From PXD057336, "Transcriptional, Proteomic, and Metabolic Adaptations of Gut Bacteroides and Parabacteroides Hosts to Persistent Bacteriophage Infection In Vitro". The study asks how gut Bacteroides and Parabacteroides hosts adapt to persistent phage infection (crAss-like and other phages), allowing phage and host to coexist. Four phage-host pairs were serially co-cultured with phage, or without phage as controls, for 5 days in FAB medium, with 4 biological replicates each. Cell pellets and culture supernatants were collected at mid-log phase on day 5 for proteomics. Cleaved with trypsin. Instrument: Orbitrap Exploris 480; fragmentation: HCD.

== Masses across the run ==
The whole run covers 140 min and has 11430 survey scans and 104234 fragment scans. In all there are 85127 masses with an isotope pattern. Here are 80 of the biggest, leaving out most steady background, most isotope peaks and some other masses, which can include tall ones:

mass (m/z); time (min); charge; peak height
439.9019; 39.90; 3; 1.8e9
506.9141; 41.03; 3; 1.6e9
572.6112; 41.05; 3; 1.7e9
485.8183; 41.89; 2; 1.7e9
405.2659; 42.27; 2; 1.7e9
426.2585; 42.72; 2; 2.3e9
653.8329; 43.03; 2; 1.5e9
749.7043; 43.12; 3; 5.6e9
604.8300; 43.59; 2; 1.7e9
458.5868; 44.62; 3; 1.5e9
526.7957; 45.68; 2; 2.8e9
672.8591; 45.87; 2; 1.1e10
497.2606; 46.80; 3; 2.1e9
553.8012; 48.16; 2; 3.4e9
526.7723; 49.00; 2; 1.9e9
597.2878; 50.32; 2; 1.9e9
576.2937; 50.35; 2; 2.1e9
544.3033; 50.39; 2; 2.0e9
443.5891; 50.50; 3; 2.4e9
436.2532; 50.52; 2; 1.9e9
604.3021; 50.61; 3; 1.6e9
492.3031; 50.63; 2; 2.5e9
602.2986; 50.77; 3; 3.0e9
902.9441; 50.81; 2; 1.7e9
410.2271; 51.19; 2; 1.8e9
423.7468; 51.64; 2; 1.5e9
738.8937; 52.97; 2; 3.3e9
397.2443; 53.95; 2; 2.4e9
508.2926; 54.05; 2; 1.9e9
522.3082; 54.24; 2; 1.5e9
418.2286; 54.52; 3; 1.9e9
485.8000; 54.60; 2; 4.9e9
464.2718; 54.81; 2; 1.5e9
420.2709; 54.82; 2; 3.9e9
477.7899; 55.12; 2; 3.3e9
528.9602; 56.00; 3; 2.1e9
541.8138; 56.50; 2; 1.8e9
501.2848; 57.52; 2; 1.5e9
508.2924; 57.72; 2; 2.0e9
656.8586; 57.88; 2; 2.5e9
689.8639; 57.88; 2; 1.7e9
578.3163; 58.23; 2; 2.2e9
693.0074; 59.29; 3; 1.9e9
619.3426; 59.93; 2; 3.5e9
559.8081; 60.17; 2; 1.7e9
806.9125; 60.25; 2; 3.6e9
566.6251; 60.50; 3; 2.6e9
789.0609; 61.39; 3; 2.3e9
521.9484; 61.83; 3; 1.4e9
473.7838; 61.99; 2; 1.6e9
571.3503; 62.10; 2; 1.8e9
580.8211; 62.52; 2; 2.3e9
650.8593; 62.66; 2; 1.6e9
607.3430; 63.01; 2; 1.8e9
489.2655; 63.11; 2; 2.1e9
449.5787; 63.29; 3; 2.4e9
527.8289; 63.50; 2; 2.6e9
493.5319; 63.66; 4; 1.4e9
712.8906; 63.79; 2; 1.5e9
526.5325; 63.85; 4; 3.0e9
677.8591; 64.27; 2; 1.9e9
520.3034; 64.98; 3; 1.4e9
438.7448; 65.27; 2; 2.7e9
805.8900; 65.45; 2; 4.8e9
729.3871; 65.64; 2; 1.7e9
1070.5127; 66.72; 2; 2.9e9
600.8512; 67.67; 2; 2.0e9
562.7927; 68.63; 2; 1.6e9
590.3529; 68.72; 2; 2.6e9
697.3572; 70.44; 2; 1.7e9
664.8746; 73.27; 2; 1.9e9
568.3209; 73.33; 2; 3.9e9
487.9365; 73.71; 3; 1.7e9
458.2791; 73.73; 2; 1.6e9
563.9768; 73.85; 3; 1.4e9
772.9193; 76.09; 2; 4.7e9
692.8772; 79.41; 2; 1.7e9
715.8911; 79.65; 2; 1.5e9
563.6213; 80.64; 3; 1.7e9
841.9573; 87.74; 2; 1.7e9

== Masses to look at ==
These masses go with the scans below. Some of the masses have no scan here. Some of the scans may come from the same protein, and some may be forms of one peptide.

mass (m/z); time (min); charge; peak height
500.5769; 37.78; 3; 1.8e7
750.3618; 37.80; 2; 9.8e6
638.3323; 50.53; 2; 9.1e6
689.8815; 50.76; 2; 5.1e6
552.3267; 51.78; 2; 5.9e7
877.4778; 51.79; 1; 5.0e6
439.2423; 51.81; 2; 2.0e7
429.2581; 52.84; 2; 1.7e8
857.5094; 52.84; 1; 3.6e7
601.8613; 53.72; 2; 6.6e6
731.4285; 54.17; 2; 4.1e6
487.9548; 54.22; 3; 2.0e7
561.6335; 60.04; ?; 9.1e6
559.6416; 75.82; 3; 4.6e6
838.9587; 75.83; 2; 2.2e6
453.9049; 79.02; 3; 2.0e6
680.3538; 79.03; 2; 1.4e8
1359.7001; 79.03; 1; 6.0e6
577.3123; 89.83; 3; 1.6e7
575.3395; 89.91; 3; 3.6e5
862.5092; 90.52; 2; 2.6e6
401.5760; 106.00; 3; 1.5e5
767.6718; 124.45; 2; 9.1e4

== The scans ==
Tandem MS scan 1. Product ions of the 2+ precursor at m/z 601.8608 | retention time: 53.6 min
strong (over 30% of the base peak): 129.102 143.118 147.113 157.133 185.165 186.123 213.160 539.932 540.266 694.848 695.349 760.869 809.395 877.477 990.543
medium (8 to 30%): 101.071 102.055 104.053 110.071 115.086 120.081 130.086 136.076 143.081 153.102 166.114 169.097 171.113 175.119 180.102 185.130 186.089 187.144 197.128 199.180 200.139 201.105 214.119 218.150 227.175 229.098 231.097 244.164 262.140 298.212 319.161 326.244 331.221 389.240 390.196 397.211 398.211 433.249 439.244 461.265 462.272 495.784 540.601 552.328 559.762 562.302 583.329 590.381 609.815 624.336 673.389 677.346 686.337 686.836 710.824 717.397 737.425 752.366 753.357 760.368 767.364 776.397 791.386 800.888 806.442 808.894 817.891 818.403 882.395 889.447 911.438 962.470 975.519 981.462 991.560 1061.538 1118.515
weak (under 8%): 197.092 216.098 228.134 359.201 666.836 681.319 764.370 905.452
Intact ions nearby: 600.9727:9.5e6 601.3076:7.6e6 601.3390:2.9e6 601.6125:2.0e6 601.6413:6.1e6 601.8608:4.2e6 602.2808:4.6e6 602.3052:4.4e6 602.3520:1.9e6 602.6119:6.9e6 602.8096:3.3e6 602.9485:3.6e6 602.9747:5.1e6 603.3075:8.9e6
Fragment annotation: 147.113 -> y1 +K; 218.150 -> y2 +A; 462.272 -> y4 +PF; 806.442 -> y7 +TDK; 877.477 -> y8 +A; 439.244 -> y8++; 495.784 -> y9++ +I; 552.328 -> y10++ +L; 213.160 -> b2 +VL; 326.244 -> b3 +I; 129.102 -> y1-H2O; 130.086 -> y1-NH3; 200.139 -> y2-H2O; 185.165 -> a2; 120.081 -> imm F
Proposed peptides:
#1 VLIATDKPFAK: almost certain, 99%
Protein: 3-phosphoglycerate dehydrogenase (DWX27_20815, A0A3E4KRG3, Bacteroides intestinalis)

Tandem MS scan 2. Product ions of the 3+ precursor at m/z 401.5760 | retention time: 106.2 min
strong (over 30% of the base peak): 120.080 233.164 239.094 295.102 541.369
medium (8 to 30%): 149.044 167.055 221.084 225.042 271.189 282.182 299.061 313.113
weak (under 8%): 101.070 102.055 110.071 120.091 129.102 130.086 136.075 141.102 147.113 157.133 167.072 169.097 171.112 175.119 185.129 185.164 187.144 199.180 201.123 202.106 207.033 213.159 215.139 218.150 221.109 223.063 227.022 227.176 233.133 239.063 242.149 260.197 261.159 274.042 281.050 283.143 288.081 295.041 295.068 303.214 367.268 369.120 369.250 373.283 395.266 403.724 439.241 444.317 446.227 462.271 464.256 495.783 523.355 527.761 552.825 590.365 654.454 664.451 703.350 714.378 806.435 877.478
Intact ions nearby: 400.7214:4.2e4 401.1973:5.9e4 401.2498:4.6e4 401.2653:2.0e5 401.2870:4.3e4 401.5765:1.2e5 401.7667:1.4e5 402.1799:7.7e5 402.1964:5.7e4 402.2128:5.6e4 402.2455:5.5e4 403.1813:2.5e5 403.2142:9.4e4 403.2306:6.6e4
Same neutral mass as scan 1, in a different charge state, but 53 min later. Recurring here: scan 1's b2, y1, y2, y4, y7, y8, y8++ and y9++.
Fragment annotation: 147.113 -> y1 +K; 218.150 -> y2 +A; 462.271 -> y4 +PF; 590.365 -> y5 +K; 806.435 -> y7 +TD; 403.724 -> y7++; 877.478 -> y8 +A; 439.241 -> y8++; 495.783 -> y9++ +I; 213.159 -> b2 +VL; 129.102 -> y1-H2O; 130.086 -> y1-NH3; 201.123 -> y2-NH3; 185.164 -> a2; 120.080 -> imm F
Proposed peptides:
#1 VLIATDKPFAK: highly likely, 90%
Protein: 3-phosphoglycerate dehydrogenase (DWX27_20815, A0A3E4KRG3, Bacteroides intestinalis)

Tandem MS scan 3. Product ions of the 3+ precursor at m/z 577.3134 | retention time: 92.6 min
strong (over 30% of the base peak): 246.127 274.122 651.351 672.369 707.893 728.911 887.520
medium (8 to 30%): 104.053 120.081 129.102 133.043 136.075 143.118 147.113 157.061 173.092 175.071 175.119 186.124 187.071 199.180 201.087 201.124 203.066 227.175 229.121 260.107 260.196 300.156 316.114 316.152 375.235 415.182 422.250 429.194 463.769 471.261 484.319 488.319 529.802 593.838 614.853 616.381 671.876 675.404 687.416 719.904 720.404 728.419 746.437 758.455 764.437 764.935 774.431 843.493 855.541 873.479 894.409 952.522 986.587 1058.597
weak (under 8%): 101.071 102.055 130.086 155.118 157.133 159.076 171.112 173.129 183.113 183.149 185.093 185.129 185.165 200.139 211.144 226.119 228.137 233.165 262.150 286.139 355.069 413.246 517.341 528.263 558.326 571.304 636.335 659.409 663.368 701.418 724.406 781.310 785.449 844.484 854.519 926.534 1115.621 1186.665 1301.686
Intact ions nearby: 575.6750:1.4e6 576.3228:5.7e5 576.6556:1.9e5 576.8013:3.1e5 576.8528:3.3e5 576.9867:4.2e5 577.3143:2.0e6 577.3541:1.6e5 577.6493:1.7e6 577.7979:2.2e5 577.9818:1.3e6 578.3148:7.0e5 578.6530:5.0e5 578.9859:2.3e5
Fragment annotation: 147.113 -> y1 +K; 260.196 -> y2 +L; 517.341 -> y4 +KE; 659.409 -> y6 +AA; 774.431 -> y7 +D; 887.520 -> y8 +L; 986.587 -> y9 +V; 1115.621 -> y10 +E; 558.326 -> y10++; 1186.665 -> y11 +A; 593.838 -> y11++; 1301.686 -> y12 +D; 651.351 -> y12++; 707.893 -> y13++ +I; 764.437 -> y14++ +I; 203.066 -> b2 +SD; 316.152 -> b3 +I; 129.102 -> y1-H2O; 130.086 -> y1-NH3; 175.071 -> a2; 571.304 -> p-H2O+++; 300.156 -> int. IDA; 316.114 -> int. DAE; 415.182 -> int. DAEV; 102.055 -> imm E; 764.935 -> y14++ 13C
Proposed peptides:
#1 SDIIDAEVLDAAKELK: almost certain, 99%
Protein: 3-phosphoglycerate dehydrogenase (DWX27_20815, A0A3E4KRG3, Bacteroides intestinalis)

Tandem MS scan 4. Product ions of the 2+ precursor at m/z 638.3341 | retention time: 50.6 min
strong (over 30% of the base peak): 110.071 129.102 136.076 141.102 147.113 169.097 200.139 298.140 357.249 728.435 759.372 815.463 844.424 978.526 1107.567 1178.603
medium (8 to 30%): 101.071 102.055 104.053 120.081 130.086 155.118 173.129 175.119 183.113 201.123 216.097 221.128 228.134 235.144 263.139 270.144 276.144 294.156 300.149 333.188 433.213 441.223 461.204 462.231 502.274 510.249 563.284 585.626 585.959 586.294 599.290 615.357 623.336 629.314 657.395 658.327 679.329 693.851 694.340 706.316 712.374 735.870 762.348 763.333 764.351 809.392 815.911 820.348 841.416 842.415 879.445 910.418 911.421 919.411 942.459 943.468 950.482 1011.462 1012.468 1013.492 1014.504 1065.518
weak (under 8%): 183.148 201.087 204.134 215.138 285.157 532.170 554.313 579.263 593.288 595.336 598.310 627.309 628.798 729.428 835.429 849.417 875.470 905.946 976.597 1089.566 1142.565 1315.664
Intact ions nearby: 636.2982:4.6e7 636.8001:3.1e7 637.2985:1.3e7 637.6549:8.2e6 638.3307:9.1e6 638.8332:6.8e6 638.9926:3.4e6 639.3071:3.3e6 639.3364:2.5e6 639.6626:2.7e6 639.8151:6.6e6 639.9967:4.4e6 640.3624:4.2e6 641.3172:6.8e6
Fragment annotation: 147.113 -> y1 +K; 815.463 -> y7; 978.526 -> y8 +Y; 1107.567 -> y9 +E; 169.097 -> b2 +AP; 298.140 -> b3 +E; 461.204 -> b4 +Y; 759.372 -> b7 +AVQ; 129.102 -> y1-H2O; 130.086 -> y1-NH3; 1089.566 -> y9-H2O; 141.102 -> a2; 270.144 -> a3; 101.071 -> imm Q; 102.055 -> imm E; 136.076 -> imm Y
Proposed peptides:
#1 APEYAVQELQK: highly likely, 95%
Protein: Membrane fusion protein, multidrug efflux system (SAMN04487924_106107, A0A1I4S6G2, Bacteroides xylanisolvens)
Further peaks fit a co-eluting peptide: NIGIMAHIDAGKTTTSER (3+), giving 175.119 -> y1; 228.134 -> b2; 285.157 -> b3; 593.288 -> y5; 694.340 -> y6; 1065.518 -> y10; 1178.603 -> y11; 1315.664 -> y12

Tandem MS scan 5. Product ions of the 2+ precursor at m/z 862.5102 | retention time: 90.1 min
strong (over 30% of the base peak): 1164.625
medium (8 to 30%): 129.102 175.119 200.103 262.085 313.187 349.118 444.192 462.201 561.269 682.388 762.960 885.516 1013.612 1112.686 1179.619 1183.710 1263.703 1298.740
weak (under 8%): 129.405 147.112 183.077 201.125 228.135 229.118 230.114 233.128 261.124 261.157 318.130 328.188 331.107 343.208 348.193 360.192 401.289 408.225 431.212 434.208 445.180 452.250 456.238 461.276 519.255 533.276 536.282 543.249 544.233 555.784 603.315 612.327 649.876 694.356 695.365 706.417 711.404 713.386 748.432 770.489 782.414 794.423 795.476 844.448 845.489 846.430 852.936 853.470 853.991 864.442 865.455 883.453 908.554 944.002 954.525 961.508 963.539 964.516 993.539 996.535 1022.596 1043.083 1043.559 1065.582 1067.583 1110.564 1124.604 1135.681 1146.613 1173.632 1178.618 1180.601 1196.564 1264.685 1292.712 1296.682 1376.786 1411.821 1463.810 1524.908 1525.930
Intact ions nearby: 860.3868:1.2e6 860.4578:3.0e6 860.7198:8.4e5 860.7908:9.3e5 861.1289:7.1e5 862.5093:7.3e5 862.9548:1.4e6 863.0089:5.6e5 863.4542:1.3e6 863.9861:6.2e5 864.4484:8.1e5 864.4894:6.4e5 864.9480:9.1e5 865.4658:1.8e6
Fragment annotation: 175.119 -> y1 +R; 401.289 -> y3 +II; 770.489 -> y7; 885.516 -> y8 +D; 1013.612 -> y9 +K; 1112.686 -> y10 +V; 1183.710 -> y11 +A; 1298.740 -> y12 +D; 649.876 -> y12++; 1411.821 -> y13 +L; 706.417 -> y13++; 1524.908 -> y14 +L; 762.960 -> y14++; 200.103 -> b2 +AQ; 313.187 -> b3 +L; 612.327 -> b6 +LDA; 711.404 -> b7 +V; 954.525 -> b9 +KD; 183.077 -> b2-NH3; 853.991 -> p-NH3++
Proposed peptides:
#1 AQLLDAVKDANAIIIR: almost certain, 99%
Protein: 3-phosphoglycerate dehydrogenase (DWX27_20815, A0A3E4KRG3, Bacteroides intestinalis)
Further peaks fit a co-eluting peptide: TTDLINTVAVAAGSNFK (2+), giving 147.112 -> y1; 318.130 -> b3; 408.225 -> y3; 431.212 -> b4; 694.356 -> y7; 1178.618 -> y12

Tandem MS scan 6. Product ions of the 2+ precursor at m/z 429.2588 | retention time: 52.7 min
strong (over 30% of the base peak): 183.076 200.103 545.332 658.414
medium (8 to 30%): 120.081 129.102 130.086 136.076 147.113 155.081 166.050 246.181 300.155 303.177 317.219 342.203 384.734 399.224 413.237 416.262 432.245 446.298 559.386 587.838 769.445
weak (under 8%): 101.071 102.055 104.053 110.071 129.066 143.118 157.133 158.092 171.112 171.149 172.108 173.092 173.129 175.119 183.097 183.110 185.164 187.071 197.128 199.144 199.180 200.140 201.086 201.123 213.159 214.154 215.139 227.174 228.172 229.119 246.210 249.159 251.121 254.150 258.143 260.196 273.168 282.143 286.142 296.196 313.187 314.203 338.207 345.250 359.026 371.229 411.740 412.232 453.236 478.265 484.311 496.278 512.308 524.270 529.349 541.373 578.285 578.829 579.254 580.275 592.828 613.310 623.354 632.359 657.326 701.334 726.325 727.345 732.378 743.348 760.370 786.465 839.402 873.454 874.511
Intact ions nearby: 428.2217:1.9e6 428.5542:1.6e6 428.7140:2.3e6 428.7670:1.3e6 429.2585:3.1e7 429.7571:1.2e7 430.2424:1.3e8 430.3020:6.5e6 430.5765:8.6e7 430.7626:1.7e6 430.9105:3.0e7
Relative to scan 5, the neutral mass is about 866.50 Da lighter. The peaks in common include scan 5's b2 and b3. Shifted by that mass, divided by the ion's charge: that scan's y9 to 147.113 (y1 here), y10 to 246.181 (y2 here), y12 to 432.245 (y4 here), y13 to 545.332 (y5 here), y13++ to 273.168 (y5++ here).
Fragment annotation: 147.113 -> y1 +K; 246.181 -> y2 +V; 317.219 -> y3 +A; 432.245 -> y4 +D; 545.332 -> y5 +L; 273.168 -> y5++; 658.414 -> y6 +L; 786.465 -> y7 +Q; 200.103 -> b2 +AQ; 313.187 -> b3 +L; 129.102 -> y1-H2O; 130.086 -> y1-NH3; 228.172 -> y2-H2O; 769.445 -> y7-NH3; 384.734 -> y7-H2O++; 183.076 -> b2-NH3; 524.270 -> b5-NH3; 172.108 -> a2; 143.118 -> int. AV-CO; 171.112 -> int. AV; 187.071 -> int. DA; 199.180 -> int. LL-CO; 201.123 -> int. LD-CO; 227.174 -> int. LL; 229.119 -> int. LD; 286.142 -> int. DAV; 300.155 -> int. LDA; 342.203 -> int. LLD; 399.224 -> int. LDAV; 413.237 -> int. LLDA; 101.071 -> imm Q
Proposed peptides:
#1 AQLLDAVK: almost certain, 99%
Protein: 3-phosphoglycerate dehydrogenase (DWX27_20815, A0A3E4KRG3, Bacteroides intestinalis)
Further peaks fit a co-eluting peptide: NGSRPTFLLGAR (3+), giving 175.119 -> y1; 303.177 -> y3; 416.262 -> y4; 529.349 -> y5; 760.370 -> b7; 873.454 -> b8; 874.511 -> y8

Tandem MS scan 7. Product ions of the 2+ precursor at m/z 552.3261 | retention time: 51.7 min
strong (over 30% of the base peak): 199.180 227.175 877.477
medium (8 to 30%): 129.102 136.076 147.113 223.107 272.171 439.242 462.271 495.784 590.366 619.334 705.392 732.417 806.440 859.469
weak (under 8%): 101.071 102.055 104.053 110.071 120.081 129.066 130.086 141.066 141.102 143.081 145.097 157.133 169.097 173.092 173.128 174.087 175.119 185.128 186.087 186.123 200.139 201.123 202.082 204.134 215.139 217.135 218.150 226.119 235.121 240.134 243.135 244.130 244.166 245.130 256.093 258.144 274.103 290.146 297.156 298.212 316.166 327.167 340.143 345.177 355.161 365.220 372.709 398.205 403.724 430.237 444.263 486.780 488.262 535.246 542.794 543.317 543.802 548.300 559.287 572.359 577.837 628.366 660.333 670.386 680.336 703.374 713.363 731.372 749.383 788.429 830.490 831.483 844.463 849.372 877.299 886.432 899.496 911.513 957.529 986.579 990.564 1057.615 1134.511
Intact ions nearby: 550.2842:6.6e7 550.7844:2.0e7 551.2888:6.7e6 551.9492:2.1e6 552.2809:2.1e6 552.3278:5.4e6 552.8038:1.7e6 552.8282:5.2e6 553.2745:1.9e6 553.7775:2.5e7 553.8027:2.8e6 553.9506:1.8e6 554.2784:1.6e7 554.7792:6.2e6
Against scan 2, the neutral mass is about 99.07 Da lighter. Recurring here: scan 2's y2, y4, y5, y7, y7++, y8, y8++ and y9++.
Fragment annotation: 147.113 -> y1 +K; 218.150 -> y2 +A; 365.220 -> y3 +F; 462.271 -> y4 +P; 590.366 -> y5 +K; 705.392 -> y6 +D; 806.440 -> y7 +T; 403.724 -> y7++; 877.477 -> y8 +A; 439.242 -> y8++; 990.564 -> y9 +I; 495.784 -> y9++; 227.175 -> b2 +LI; 298.212 -> b3 +A; 129.102 -> y1-H2O; 130.086 -> y1-NH3; 200.139 -> y2-H2O; 201.123 -> y2-NH3; 444.263 -> y4-H2O; 788.429 -> y7-H2O; 859.469 -> y8-H2O; 430.237 -> y8-H2O++; 486.780 -> y9-H2O++; 199.180 -> a2; 543.317 -> p-H2O++; 145.097 -> int. AT-CO; 157.133 -> int. IA-CO; 173.092 -> int. AT; 185.128 -> int. IA; 217.135 -> int. PF-CO; 244.130 -> int. DK; 245.130 -> int. PF; 316.166 -> int. PFA; 327.167 -> int. TDK-H2O; 345.177 -> int. TDK; 120.081 -> imm F
Proposed peptides:
#1 LIATDKPFAK: almost certain, 99%
Protein: 3-phosphoglycerate dehydrogenase (DWX27_20815, A0A3E4KRG3, Bacteroides intestinalis)

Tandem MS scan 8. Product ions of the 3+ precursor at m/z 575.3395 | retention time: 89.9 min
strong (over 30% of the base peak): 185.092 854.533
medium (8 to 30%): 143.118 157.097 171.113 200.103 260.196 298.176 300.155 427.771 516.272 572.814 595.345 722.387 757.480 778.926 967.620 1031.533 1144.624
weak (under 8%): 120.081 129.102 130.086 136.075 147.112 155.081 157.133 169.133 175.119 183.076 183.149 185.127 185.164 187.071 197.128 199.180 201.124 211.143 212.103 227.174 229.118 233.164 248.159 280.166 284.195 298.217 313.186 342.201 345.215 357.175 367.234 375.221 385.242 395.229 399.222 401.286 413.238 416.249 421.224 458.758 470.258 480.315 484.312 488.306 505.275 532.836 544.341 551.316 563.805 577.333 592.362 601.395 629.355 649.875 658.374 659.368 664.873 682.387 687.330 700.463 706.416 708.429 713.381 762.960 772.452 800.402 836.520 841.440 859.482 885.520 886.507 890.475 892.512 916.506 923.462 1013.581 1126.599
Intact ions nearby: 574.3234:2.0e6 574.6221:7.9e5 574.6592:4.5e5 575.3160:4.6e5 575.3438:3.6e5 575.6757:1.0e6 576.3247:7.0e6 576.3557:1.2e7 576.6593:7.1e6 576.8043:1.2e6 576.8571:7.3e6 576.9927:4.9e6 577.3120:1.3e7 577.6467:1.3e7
Same neutral mass as scan 5, at another charge and at about the same time. Recurring here: that scan's b2, b3, y1, y3, y8, y12++, y13++ and y14++.
Fragment annotation: 175.119 -> y1 +R; 401.286 -> y3 +II; 885.520 -> y8; 592.362 -> y11++ +AVK; 649.875 -> y12++ +D; 706.416 -> y13++ +L; 762.960 -> y14++ +L; 200.103 -> b2 +AQ; 313.186 -> b3 +L; 183.076 -> b2-NH3
Proposed peptides:
#1 AQLLDAVKDANAIIIR: highly likely, 90%
Protein: 3-phosphoglycerate dehydrogenase (DWX27_20815, A0A3E4KRG3, Bacteroides intestinalis)

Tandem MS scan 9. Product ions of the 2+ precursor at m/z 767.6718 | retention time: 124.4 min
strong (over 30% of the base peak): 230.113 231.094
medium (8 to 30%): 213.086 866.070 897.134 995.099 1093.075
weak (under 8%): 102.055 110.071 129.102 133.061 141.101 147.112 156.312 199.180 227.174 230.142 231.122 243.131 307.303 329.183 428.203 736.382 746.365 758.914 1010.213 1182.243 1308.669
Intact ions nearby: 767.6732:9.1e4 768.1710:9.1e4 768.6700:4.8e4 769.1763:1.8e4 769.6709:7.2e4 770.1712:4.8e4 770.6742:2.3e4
Fragment annotation: no ion series assigned
Proposed peptides: none found

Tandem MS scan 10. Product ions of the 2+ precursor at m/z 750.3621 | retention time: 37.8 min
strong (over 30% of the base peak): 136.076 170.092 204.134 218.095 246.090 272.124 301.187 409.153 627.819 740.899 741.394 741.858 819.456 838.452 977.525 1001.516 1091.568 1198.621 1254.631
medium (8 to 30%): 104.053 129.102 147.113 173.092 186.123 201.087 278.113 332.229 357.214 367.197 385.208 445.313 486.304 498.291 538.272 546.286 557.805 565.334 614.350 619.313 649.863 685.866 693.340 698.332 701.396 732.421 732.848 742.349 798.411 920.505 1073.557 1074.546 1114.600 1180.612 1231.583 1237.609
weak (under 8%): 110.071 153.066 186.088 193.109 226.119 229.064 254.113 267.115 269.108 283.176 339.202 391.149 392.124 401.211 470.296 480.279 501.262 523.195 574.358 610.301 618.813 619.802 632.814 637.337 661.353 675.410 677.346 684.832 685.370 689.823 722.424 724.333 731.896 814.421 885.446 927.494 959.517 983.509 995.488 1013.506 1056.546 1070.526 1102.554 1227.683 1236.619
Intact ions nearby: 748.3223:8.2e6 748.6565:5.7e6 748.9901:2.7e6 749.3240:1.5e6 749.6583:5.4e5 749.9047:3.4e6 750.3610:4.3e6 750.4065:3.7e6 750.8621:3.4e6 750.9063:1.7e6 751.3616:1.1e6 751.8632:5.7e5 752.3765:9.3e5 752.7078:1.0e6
Fragment annotation: 147.113 -> y1 +K; 204.134 -> y2 +G; 332.229 -> y3 +K; 445.313 -> y4 +L; 574.358 -> y5 +E; 732.421 -> y7 +GT; 819.456 -> y8 +S; 920.505 -> y9 +T; 977.525 -> y10 +G; 1091.568 -> y11 +N; 546.286 -> y11++; 1254.631 -> y12 +Y; 627.819 -> y12++; 693.340 -> y13++ +M; 246.090 -> b2 +NM; 409.153 -> b3 +Y; 523.195 -> b4 +N; 129.102 -> y1-H2O; 186.123 -> y2-H2O; 959.517 -> y10-H2O; 1073.557 -> y11-H2O; 1074.546 -> y11-NH3; 1236.619 -> y12-H2O; 1237.609 -> y12-NH3; 618.813 -> y12-H2O++; 684.832 -> y13-NH3++; 229.064 -> b2-NH3; 392.124 -> b3-NH3; 218.095 -> a2; 278.113 -> int. YN; 104.053 -> imm M; 136.076 -> imm Y
Proposed peptides:
#1 NMYNGTSGTELKGK: almost certain, 99%
Protein: 3-phosphoglycerate dehydrogenase (DWX27_20815, A0A3E4KRG3, Bacteroides intestinalis)
Further peaks fit a co-eluting peptide: EAALLYHSQGKPGK (2+), giving 201.087 -> b2; 272.124 -> b3; 301.187 -> y3; 385.208 -> b4; 486.304 -> y5; 498.291 -> b5; 661.353 -> b6; 701.396 -> y7; 798.411 -> b7; 838.452 -> y8; 885.446 -> b8; 1001.516 -> y9; 1013.506 -> b9; 1070.526 -> b10; 1114.600 -> y10; 1198.621 -> b11; 1227.683 -> y11

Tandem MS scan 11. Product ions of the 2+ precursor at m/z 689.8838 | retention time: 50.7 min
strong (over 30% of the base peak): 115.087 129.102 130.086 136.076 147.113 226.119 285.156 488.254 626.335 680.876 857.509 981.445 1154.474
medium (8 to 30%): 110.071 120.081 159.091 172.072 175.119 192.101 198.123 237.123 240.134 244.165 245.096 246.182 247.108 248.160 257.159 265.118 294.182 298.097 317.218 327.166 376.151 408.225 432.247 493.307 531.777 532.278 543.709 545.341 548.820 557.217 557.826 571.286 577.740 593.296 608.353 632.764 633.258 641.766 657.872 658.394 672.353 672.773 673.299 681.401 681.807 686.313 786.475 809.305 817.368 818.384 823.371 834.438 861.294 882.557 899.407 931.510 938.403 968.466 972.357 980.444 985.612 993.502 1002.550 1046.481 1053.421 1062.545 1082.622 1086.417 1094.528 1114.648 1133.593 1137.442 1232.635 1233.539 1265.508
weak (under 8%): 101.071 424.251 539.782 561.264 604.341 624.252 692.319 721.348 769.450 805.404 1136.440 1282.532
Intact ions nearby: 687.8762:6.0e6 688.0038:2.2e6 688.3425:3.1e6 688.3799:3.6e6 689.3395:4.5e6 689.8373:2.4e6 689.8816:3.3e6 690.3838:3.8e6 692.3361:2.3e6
Compared with scan 6, this peptide measures about 521.25 Da heavier. The peaks in common include scan 6's y1, y2, y3, y4 and y7. Moved by the same mass: scan 6's b2 to 721.348 (b6 here), b3 to 834.438 (b7 here).
Fragment annotation: 147.113 -> y1 +K; 246.182 -> y2 +V; 317.218 -> y3 +A; 432.247 -> y4 +D; 786.475 -> y7 +QLL; 857.509 -> y8 +A; 985.612 -> y9 +K; 493.307 -> y9++; 1114.648 -> y10 +E; 557.826 -> y10++; 608.353 -> y11++ +T; 265.118 -> b2 +YT; 593.296 -> b5 +EKA; 721.348 -> b6 +Q; 834.438 -> b7 +L; 1062.545 -> b9 +LD; 531.777 -> b9++; 1133.593 -> b10 +A; 129.102 -> y1-H2O; 130.086 -> y1-NH3; 769.450 -> y7-NH3; 548.820 -> y10-H2O++; 247.108 -> b2-H2O; 376.151 -> b3-H2O; 237.123 -> a2; 680.876 -> p-H2O++; 101.071 -> imm Q; 136.076 -> imm Y; 532.278 -> b9++ 13C
Proposed peptides:
#1 YTEKAQLLDAVK: almost certain, 99%
Protein: 3-phosphoglycerate dehydrogenase (DWX27_20815, A0A3E4KRG3, Bacteroides intestinalis)

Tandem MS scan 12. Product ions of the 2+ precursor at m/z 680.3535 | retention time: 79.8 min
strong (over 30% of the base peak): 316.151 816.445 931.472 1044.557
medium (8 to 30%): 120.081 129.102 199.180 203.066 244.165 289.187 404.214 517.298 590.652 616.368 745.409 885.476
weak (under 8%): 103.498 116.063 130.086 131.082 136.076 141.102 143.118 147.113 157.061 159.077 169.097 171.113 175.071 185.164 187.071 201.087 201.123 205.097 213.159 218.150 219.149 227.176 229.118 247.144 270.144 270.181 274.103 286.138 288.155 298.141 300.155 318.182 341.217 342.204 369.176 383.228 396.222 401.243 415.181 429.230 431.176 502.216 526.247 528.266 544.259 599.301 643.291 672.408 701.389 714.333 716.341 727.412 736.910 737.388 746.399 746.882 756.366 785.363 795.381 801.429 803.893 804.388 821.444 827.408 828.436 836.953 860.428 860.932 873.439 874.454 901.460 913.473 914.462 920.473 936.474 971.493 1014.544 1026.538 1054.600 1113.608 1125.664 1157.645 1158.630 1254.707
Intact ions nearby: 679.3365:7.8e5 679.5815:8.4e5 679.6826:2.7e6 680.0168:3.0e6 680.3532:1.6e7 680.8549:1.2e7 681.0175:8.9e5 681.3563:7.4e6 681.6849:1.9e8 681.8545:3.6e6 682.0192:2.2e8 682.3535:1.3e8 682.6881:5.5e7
Relative to scan 3, this peptide measures about 370.23 Da lighter. The peaks in common include that scan's b2, b3 and y1. Shifted by that mass: that scan's y6 to 289.187 (y3 here), y7 to 404.214 (y4 here), y8 to 517.298 (y5 here), y9 to 616.368 (y6 here), y10 to 745.409 (y7 here).
Fragment annotation: 147.113 -> y1 +K; 218.150 -> y2 +A; 289.187 -> y3 +A; 404.214 -> y4 +D; 517.298 -> y5 +L; 616.368 -> y6 +V; 745.409 -> y7 +E; 816.445 -> y8 +A; 931.472 -> y9 +D; 1044.557 -> y10 +I; 1157.645 -> y11 +I; 203.066 -> b2 +SD; 316.151 -> b3 +I; 429.230 -> b4 +I; 544.259 -> b5 +D; 129.102 -> y1-H2O; 130.086 -> y1-NH3; 201.123 -> y2-NH3; 1026.538 -> y10-H2O; 298.141 -> b3-H2O; 526.247 -> b5-H2O; 175.071 -> a2; 288.155 -> a3; 159.077 -> int. DA-CO; 185.164 -> int. VL-CO; 187.071 -> int. DA; 199.180 -> int. II-CO; 201.087 -> int. AE; 213.159 -> int. VL; 227.176 -> int. II; 229.118 -> int. DI; 300.155 -> int. IDA; 342.204 -> int. DII; 415.181 -> int. DAEV
Proposed peptides:
#1 SDIIDAEVLDAAK: almost certain, 99%
Protein: 3-phosphoglycerate dehydrogenase (DWX27_20815, A0A3E4KRG3, Bacteroides intestinalis)

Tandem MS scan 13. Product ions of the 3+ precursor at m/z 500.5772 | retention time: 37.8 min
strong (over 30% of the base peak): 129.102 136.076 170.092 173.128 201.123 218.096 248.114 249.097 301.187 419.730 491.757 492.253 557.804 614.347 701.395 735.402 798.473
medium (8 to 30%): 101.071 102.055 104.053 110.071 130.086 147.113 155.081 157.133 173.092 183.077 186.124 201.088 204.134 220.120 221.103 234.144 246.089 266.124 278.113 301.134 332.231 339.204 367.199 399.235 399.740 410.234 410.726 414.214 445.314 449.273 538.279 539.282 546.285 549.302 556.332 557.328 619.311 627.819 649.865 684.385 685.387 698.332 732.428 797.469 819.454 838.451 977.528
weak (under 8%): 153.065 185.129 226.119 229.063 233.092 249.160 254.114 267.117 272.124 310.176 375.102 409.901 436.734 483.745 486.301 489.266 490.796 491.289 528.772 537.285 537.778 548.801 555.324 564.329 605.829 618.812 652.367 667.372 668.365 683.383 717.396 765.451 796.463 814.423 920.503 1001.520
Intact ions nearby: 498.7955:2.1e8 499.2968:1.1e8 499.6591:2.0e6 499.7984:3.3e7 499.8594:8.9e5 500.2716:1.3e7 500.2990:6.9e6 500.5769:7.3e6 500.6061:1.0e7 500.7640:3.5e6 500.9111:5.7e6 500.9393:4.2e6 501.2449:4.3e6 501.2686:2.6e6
Same neutral mass as scan 10, in a different charge state and at about the same time. Recurring here: that scan's y3, y4, y7, y8, y9, y10, y11++ and y12++.
Fragment annotation: 147.113 -> y1 +K; 204.134 -> y2 +G; 332.231 -> y3 +K; 445.314 -> y4 +L; 732.428 -> y7 +GTE; 819.454 -> y8 +S; 410.234 -> y8++; 920.503 -> y9 +T; 977.528 -> y10 +G; 489.266 -> y10++; 546.285 -> y11++ +N; 627.819 -> y12++ +Y; 246.089 -> b2 +NM; 129.102 -> y1-H2O; 130.086 -> y1-NH3; 186.124 -> y2-H2O; 557.328 -> y5-NH3; 537.285 -> y11-H2O++; 537.778 -> y11-NH3++; 618.812 -> y12-H2O++; 619.311 -> y12-NH3++; 229.063 -> b2-NH3; 218.096 -> a2; 102.055 -> imm E; 104.053 -> imm M; 136.076 -> imm Y
Proposed peptides:
#1 NMYNGTSGTELKGK: almost certain, 99%
Protein: 3-phosphoglycerate dehydrogenase (DWX27_20815, A0A3E4KRG3, Bacteroides intestinalis)
Further peaks fit a co-eluting peptide: EAALLYHSQGKPGK (3+), giving 201.088 -> b2; 272.124 -> b3; 301.187 -> y3; 486.301 -> y5; 701.395 -> y7; 838.451 -> y8; 1001.520 -> y9

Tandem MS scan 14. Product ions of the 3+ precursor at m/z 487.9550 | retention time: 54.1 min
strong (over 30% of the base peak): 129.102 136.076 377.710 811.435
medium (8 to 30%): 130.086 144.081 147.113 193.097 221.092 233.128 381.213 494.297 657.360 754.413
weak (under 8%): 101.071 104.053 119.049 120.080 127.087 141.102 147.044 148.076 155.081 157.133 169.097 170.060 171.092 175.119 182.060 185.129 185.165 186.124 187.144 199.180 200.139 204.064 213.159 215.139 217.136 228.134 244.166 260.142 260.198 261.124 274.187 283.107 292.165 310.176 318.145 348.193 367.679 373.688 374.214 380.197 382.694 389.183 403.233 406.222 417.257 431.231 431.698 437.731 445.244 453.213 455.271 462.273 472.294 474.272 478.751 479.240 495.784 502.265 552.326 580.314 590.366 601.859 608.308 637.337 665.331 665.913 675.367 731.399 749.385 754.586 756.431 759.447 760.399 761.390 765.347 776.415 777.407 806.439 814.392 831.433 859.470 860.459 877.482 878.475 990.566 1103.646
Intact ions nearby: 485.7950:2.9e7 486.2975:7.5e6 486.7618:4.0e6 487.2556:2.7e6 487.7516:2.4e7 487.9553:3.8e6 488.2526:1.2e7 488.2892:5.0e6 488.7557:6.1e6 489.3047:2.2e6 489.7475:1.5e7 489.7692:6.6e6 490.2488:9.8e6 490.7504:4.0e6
Compared with scan 1, this peptide measures about 259.14 Da heavier. The peaks in common include scan 1's y1, y4, y7, y8, y9++ and y10++. Moved by the same mass: scan 1's b2 to 472.294 (b4 here).
Fragment annotation: 147.113 -> y1 +K; 462.273 -> y4 +PFA; 590.366 -> y5 +K; 806.439 -> y7 +TD; 877.482 -> y8 +A; 990.566 -> y9 +I; 495.784 -> y9++; 1103.646 -> y10 +L; 552.326 -> y10++; 601.859 -> y11++ +V; 665.913 -> y12++ +K; 260.142 -> b2 +MK; 472.294 -> b4 +VL; 129.102 -> y1-H2O; 130.086 -> y1-NH3; 200.139 -> y2-H2O; 348.193 -> y3-NH3; 445.244 -> y4-NH3; 859.470 -> y8-H2O; 860.459 -> y8-NH3; 455.271 -> b4-NH3; 228.134 -> b4-NH3++; 104.053 -> imm M; 120.080 -> imm F
Proposed peptides:
#1 MKVLIATDKPFAK: highly likely, 90%
Protein: 3-phosphoglycerate dehydrogenase (DWX27_20815, A0A3E4KRG3, Bacteroides intestinalis)
Further peaks fit a co-eluting peptide: YGPYIAYK (2+), giving 221.092 -> b2; 310.176 -> y2; 318.145 -> b3; 381.213 -> y3; 494.297 -> y4; 657.360 -> y5; 665.331 -> b6; 754.413 -> y6; 811.435 -> y7

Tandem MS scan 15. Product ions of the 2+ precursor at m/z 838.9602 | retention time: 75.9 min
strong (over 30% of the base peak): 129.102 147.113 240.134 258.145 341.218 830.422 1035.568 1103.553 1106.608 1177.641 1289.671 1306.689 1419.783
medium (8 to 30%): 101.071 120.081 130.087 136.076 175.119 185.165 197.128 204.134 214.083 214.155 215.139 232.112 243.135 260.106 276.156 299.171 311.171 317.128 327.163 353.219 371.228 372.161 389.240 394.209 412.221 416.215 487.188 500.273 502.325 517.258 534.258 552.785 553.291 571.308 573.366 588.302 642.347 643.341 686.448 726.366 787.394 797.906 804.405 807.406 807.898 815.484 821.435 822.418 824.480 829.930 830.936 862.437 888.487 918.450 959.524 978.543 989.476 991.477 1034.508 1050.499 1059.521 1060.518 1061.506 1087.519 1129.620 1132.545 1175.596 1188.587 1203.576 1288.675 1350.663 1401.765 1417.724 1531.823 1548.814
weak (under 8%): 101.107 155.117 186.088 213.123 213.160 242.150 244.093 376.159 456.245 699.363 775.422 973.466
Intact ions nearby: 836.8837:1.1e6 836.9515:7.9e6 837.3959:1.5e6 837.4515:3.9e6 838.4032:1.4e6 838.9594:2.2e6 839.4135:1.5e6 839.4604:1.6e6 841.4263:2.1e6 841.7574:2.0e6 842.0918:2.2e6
Fragment annotation: 147.113 -> y1 +K; 276.156 -> y2 +E; 389.240 -> y3 +L; 502.325 -> y4 +L; 573.366 -> y5 +A; 686.448 -> y6 +L; 815.484 -> y7 +E; 978.543 -> y8 +Y; 1035.568 -> y9 +G; 1106.608 -> y10 +A; 1177.641 -> y11 +A; 1306.689 -> y12 +E; 1419.783 -> y13 +I; 1548.814 -> y14 +E; 258.145 -> b2 +KE; 371.228 -> b3 +I; 500.273 -> b4 +E; 571.308 -> b5 +A; 642.347 -> b6 +A; 699.363 -> b7 +G; 862.437 -> b8 +Y; 991.477 -> b9 +E; 552.785 -> b10++ +L; 1175.596 -> b11 +A; 588.302 -> b11++; 1288.675 -> b12 +L; 1401.765 -> b13 +L; 129.102 -> y1-H2O; 130.087 -> y1-NH3; 1289.671 -> y12-NH3; 240.134 -> b2-H2O; 353.219 -> b3-H2O; 553.291 -> b5-H2O; 973.466 -> b9-H2O; 1087.519 -> b10-NH3; 101.107 -> a1; 215.139 -> int. EI-CO; 243.135 -> int. EI; 136.076 -> imm Y
Proposed peptides:
#1 KEIEAAGYELALLEK: almost certain, 99%
Protein: 3-phosphoglycerate dehydrogenase (DWX27_20815, A0A3E4KRG3, Bacteroides intestinalis)

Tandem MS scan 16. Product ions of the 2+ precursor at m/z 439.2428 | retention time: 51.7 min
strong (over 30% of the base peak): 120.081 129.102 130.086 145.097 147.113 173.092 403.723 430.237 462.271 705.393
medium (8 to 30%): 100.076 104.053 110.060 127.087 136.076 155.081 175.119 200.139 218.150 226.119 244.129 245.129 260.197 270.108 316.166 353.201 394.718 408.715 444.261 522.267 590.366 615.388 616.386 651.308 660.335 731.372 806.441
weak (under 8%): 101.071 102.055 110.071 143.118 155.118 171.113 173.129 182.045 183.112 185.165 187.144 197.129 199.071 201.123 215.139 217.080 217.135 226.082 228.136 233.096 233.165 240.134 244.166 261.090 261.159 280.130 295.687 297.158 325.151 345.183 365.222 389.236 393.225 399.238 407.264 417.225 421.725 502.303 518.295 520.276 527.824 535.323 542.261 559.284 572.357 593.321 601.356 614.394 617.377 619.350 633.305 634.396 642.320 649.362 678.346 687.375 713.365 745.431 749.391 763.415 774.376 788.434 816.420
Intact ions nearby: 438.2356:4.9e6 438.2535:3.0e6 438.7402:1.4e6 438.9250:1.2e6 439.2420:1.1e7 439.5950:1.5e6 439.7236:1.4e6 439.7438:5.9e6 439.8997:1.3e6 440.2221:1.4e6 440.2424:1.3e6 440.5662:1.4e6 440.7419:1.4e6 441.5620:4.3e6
Relative to scan 7, this peptide measures about 226.17 Da lighter. Shared peaks include scan 7's y1, y2, y3, y4, y5, y6, y7 and y7++.
Fragment annotation: 147.113 -> y1 +K; 218.150 -> y2 +A; 365.222 -> y3 +F; 462.271 -> y4 +P; 590.366 -> y5 +K; 295.687 -> y5++; 705.393 -> y6 +D; 353.201 -> y6++; 806.441 -> y7 +T; 403.723 -> y7++; 173.092 -> b2 +AT; 660.335 -> b6; 731.372 -> b7 +A; 129.102 -> y1-H2O; 130.086 -> y1-NH3; 200.139 -> y2-H2O; 201.123 -> y2-NH3; 444.261 -> y4-H2O; 788.434 -> y7-H2O; 394.718 -> y7-H2O++; 155.081 -> b2-H2O; 270.108 -> b3-H2O; 642.320 -> b6-H2O; 713.365 -> b7-H2O; 145.097 -> a2; 430.237 -> p-H2O++; 199.071 -> int. TD-H2O; 217.080 -> int. TD; 217.135 -> int. PF-CO; 244.129 -> int. DK; 245.129 -> int. PF; 316.166 -> int. PFA; 120.081 -> imm F
Proposed peptides:
#1 ATDKPFAK: almost certain, 99%
Protein: 3-phosphoglycerate dehydrogenase (DWX27_20815, A0A3E4KRG3, Bacteroides intestinalis)

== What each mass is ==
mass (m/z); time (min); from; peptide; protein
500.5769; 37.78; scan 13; NMYNGTSGTELKGK; 3-phosphoglycerate dehydrogenase (A0A3E4KRG3)
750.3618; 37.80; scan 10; NMYNGTSGTELKGK; 3-phosphoglycerate dehydrogenase (A0A3E4KRG3)
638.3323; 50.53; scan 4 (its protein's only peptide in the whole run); APEYAVQELQK; Membrane fusion protein, multidrug efflux system (A0A1I4S6G2) (rests on one peptide)
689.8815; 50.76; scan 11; YTEKAQLLDAVK; 3-phosphoglycerate dehydrogenase (A0A3E4KRG3)
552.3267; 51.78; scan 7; LIATDKPFAK; 3-phosphoglycerate dehydrogenase (A0A3E4KRG3)
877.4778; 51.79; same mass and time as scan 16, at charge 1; ATDKPFAK; 3-phosphoglycerate dehydrogenase (A0A3E4KRG3)
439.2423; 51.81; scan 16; ATDKPFAK; 3-phosphoglycerate dehydrogenase (A0A3E4KRG3)
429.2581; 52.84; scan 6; AQLLDAVK; 3-phosphoglycerate dehydrogenase (A0A3E4KRG3)
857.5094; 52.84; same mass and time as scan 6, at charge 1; AQLLDAVK; 3-phosphoglycerate dehydrogenase (A0A3E4KRG3)
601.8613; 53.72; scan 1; VLIATDKPFAK; 3-phosphoglycerate dehydrogenase (A0A3E4KRG3)
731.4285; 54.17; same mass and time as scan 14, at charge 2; MKVLIATDKPFAK; 3-phosphoglycerate dehydrogenase (A0A3E4KRG3)
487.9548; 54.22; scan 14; MKVLIATDKPFAK; 3-phosphoglycerate dehydrogenase (A0A3E4KRG3)
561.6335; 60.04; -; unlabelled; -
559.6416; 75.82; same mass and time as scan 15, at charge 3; KEIEAAGYELALLEK; 3-phosphoglycerate dehydrogenase (A0A3E4KRG3)
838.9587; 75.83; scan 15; KEIEAAGYELALLEK; 3-phosphoglycerate dehydrogenase (A0A3E4KRG3)
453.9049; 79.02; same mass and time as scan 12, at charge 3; SDIIDAEVLDAAK; 3-phosphoglycerate dehydrogenase (A0A3E4KRG3)
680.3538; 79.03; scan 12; SDIIDAEVLDAAK; 3-phosphoglycerate dehydrogenase (A0A3E4KRG3)
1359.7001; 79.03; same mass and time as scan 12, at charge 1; SDIIDAEVLDAAK; 3-phosphoglycerate dehydrogenase (A0A3E4KRG3)
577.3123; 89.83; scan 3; SDIIDAEVLDAAKELK; 3-phosphoglycerate dehydrogenase (A0A3E4KRG3)
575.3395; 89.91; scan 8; AQLLDAVKDANAIIIR; 3-phosphoglycerate dehydrogenase (A0A3E4KRG3)
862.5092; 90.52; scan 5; AQLLDAVKDANAIIIR; 3-phosphoglycerate dehydrogenase (A0A3E4KRG3)
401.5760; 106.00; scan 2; VLIATDKPFAK; 3-phosphoglycerate dehydrogenase (A0A3E4KRG3)
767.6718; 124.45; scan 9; unlabelled; -

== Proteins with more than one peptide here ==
- Scans 1, 2, 3, 5, 6, 7, 8, 10, 11, 12, 13, 14, 15 and 16: 11 peptides of 3-phosphoglycerate dehydrogenase (DWX27_20815, A0A3E4KRG3, Bacteroides intestinalis). These scans cover residues 1-13, 21-71 and 120-133 of its 307 residues.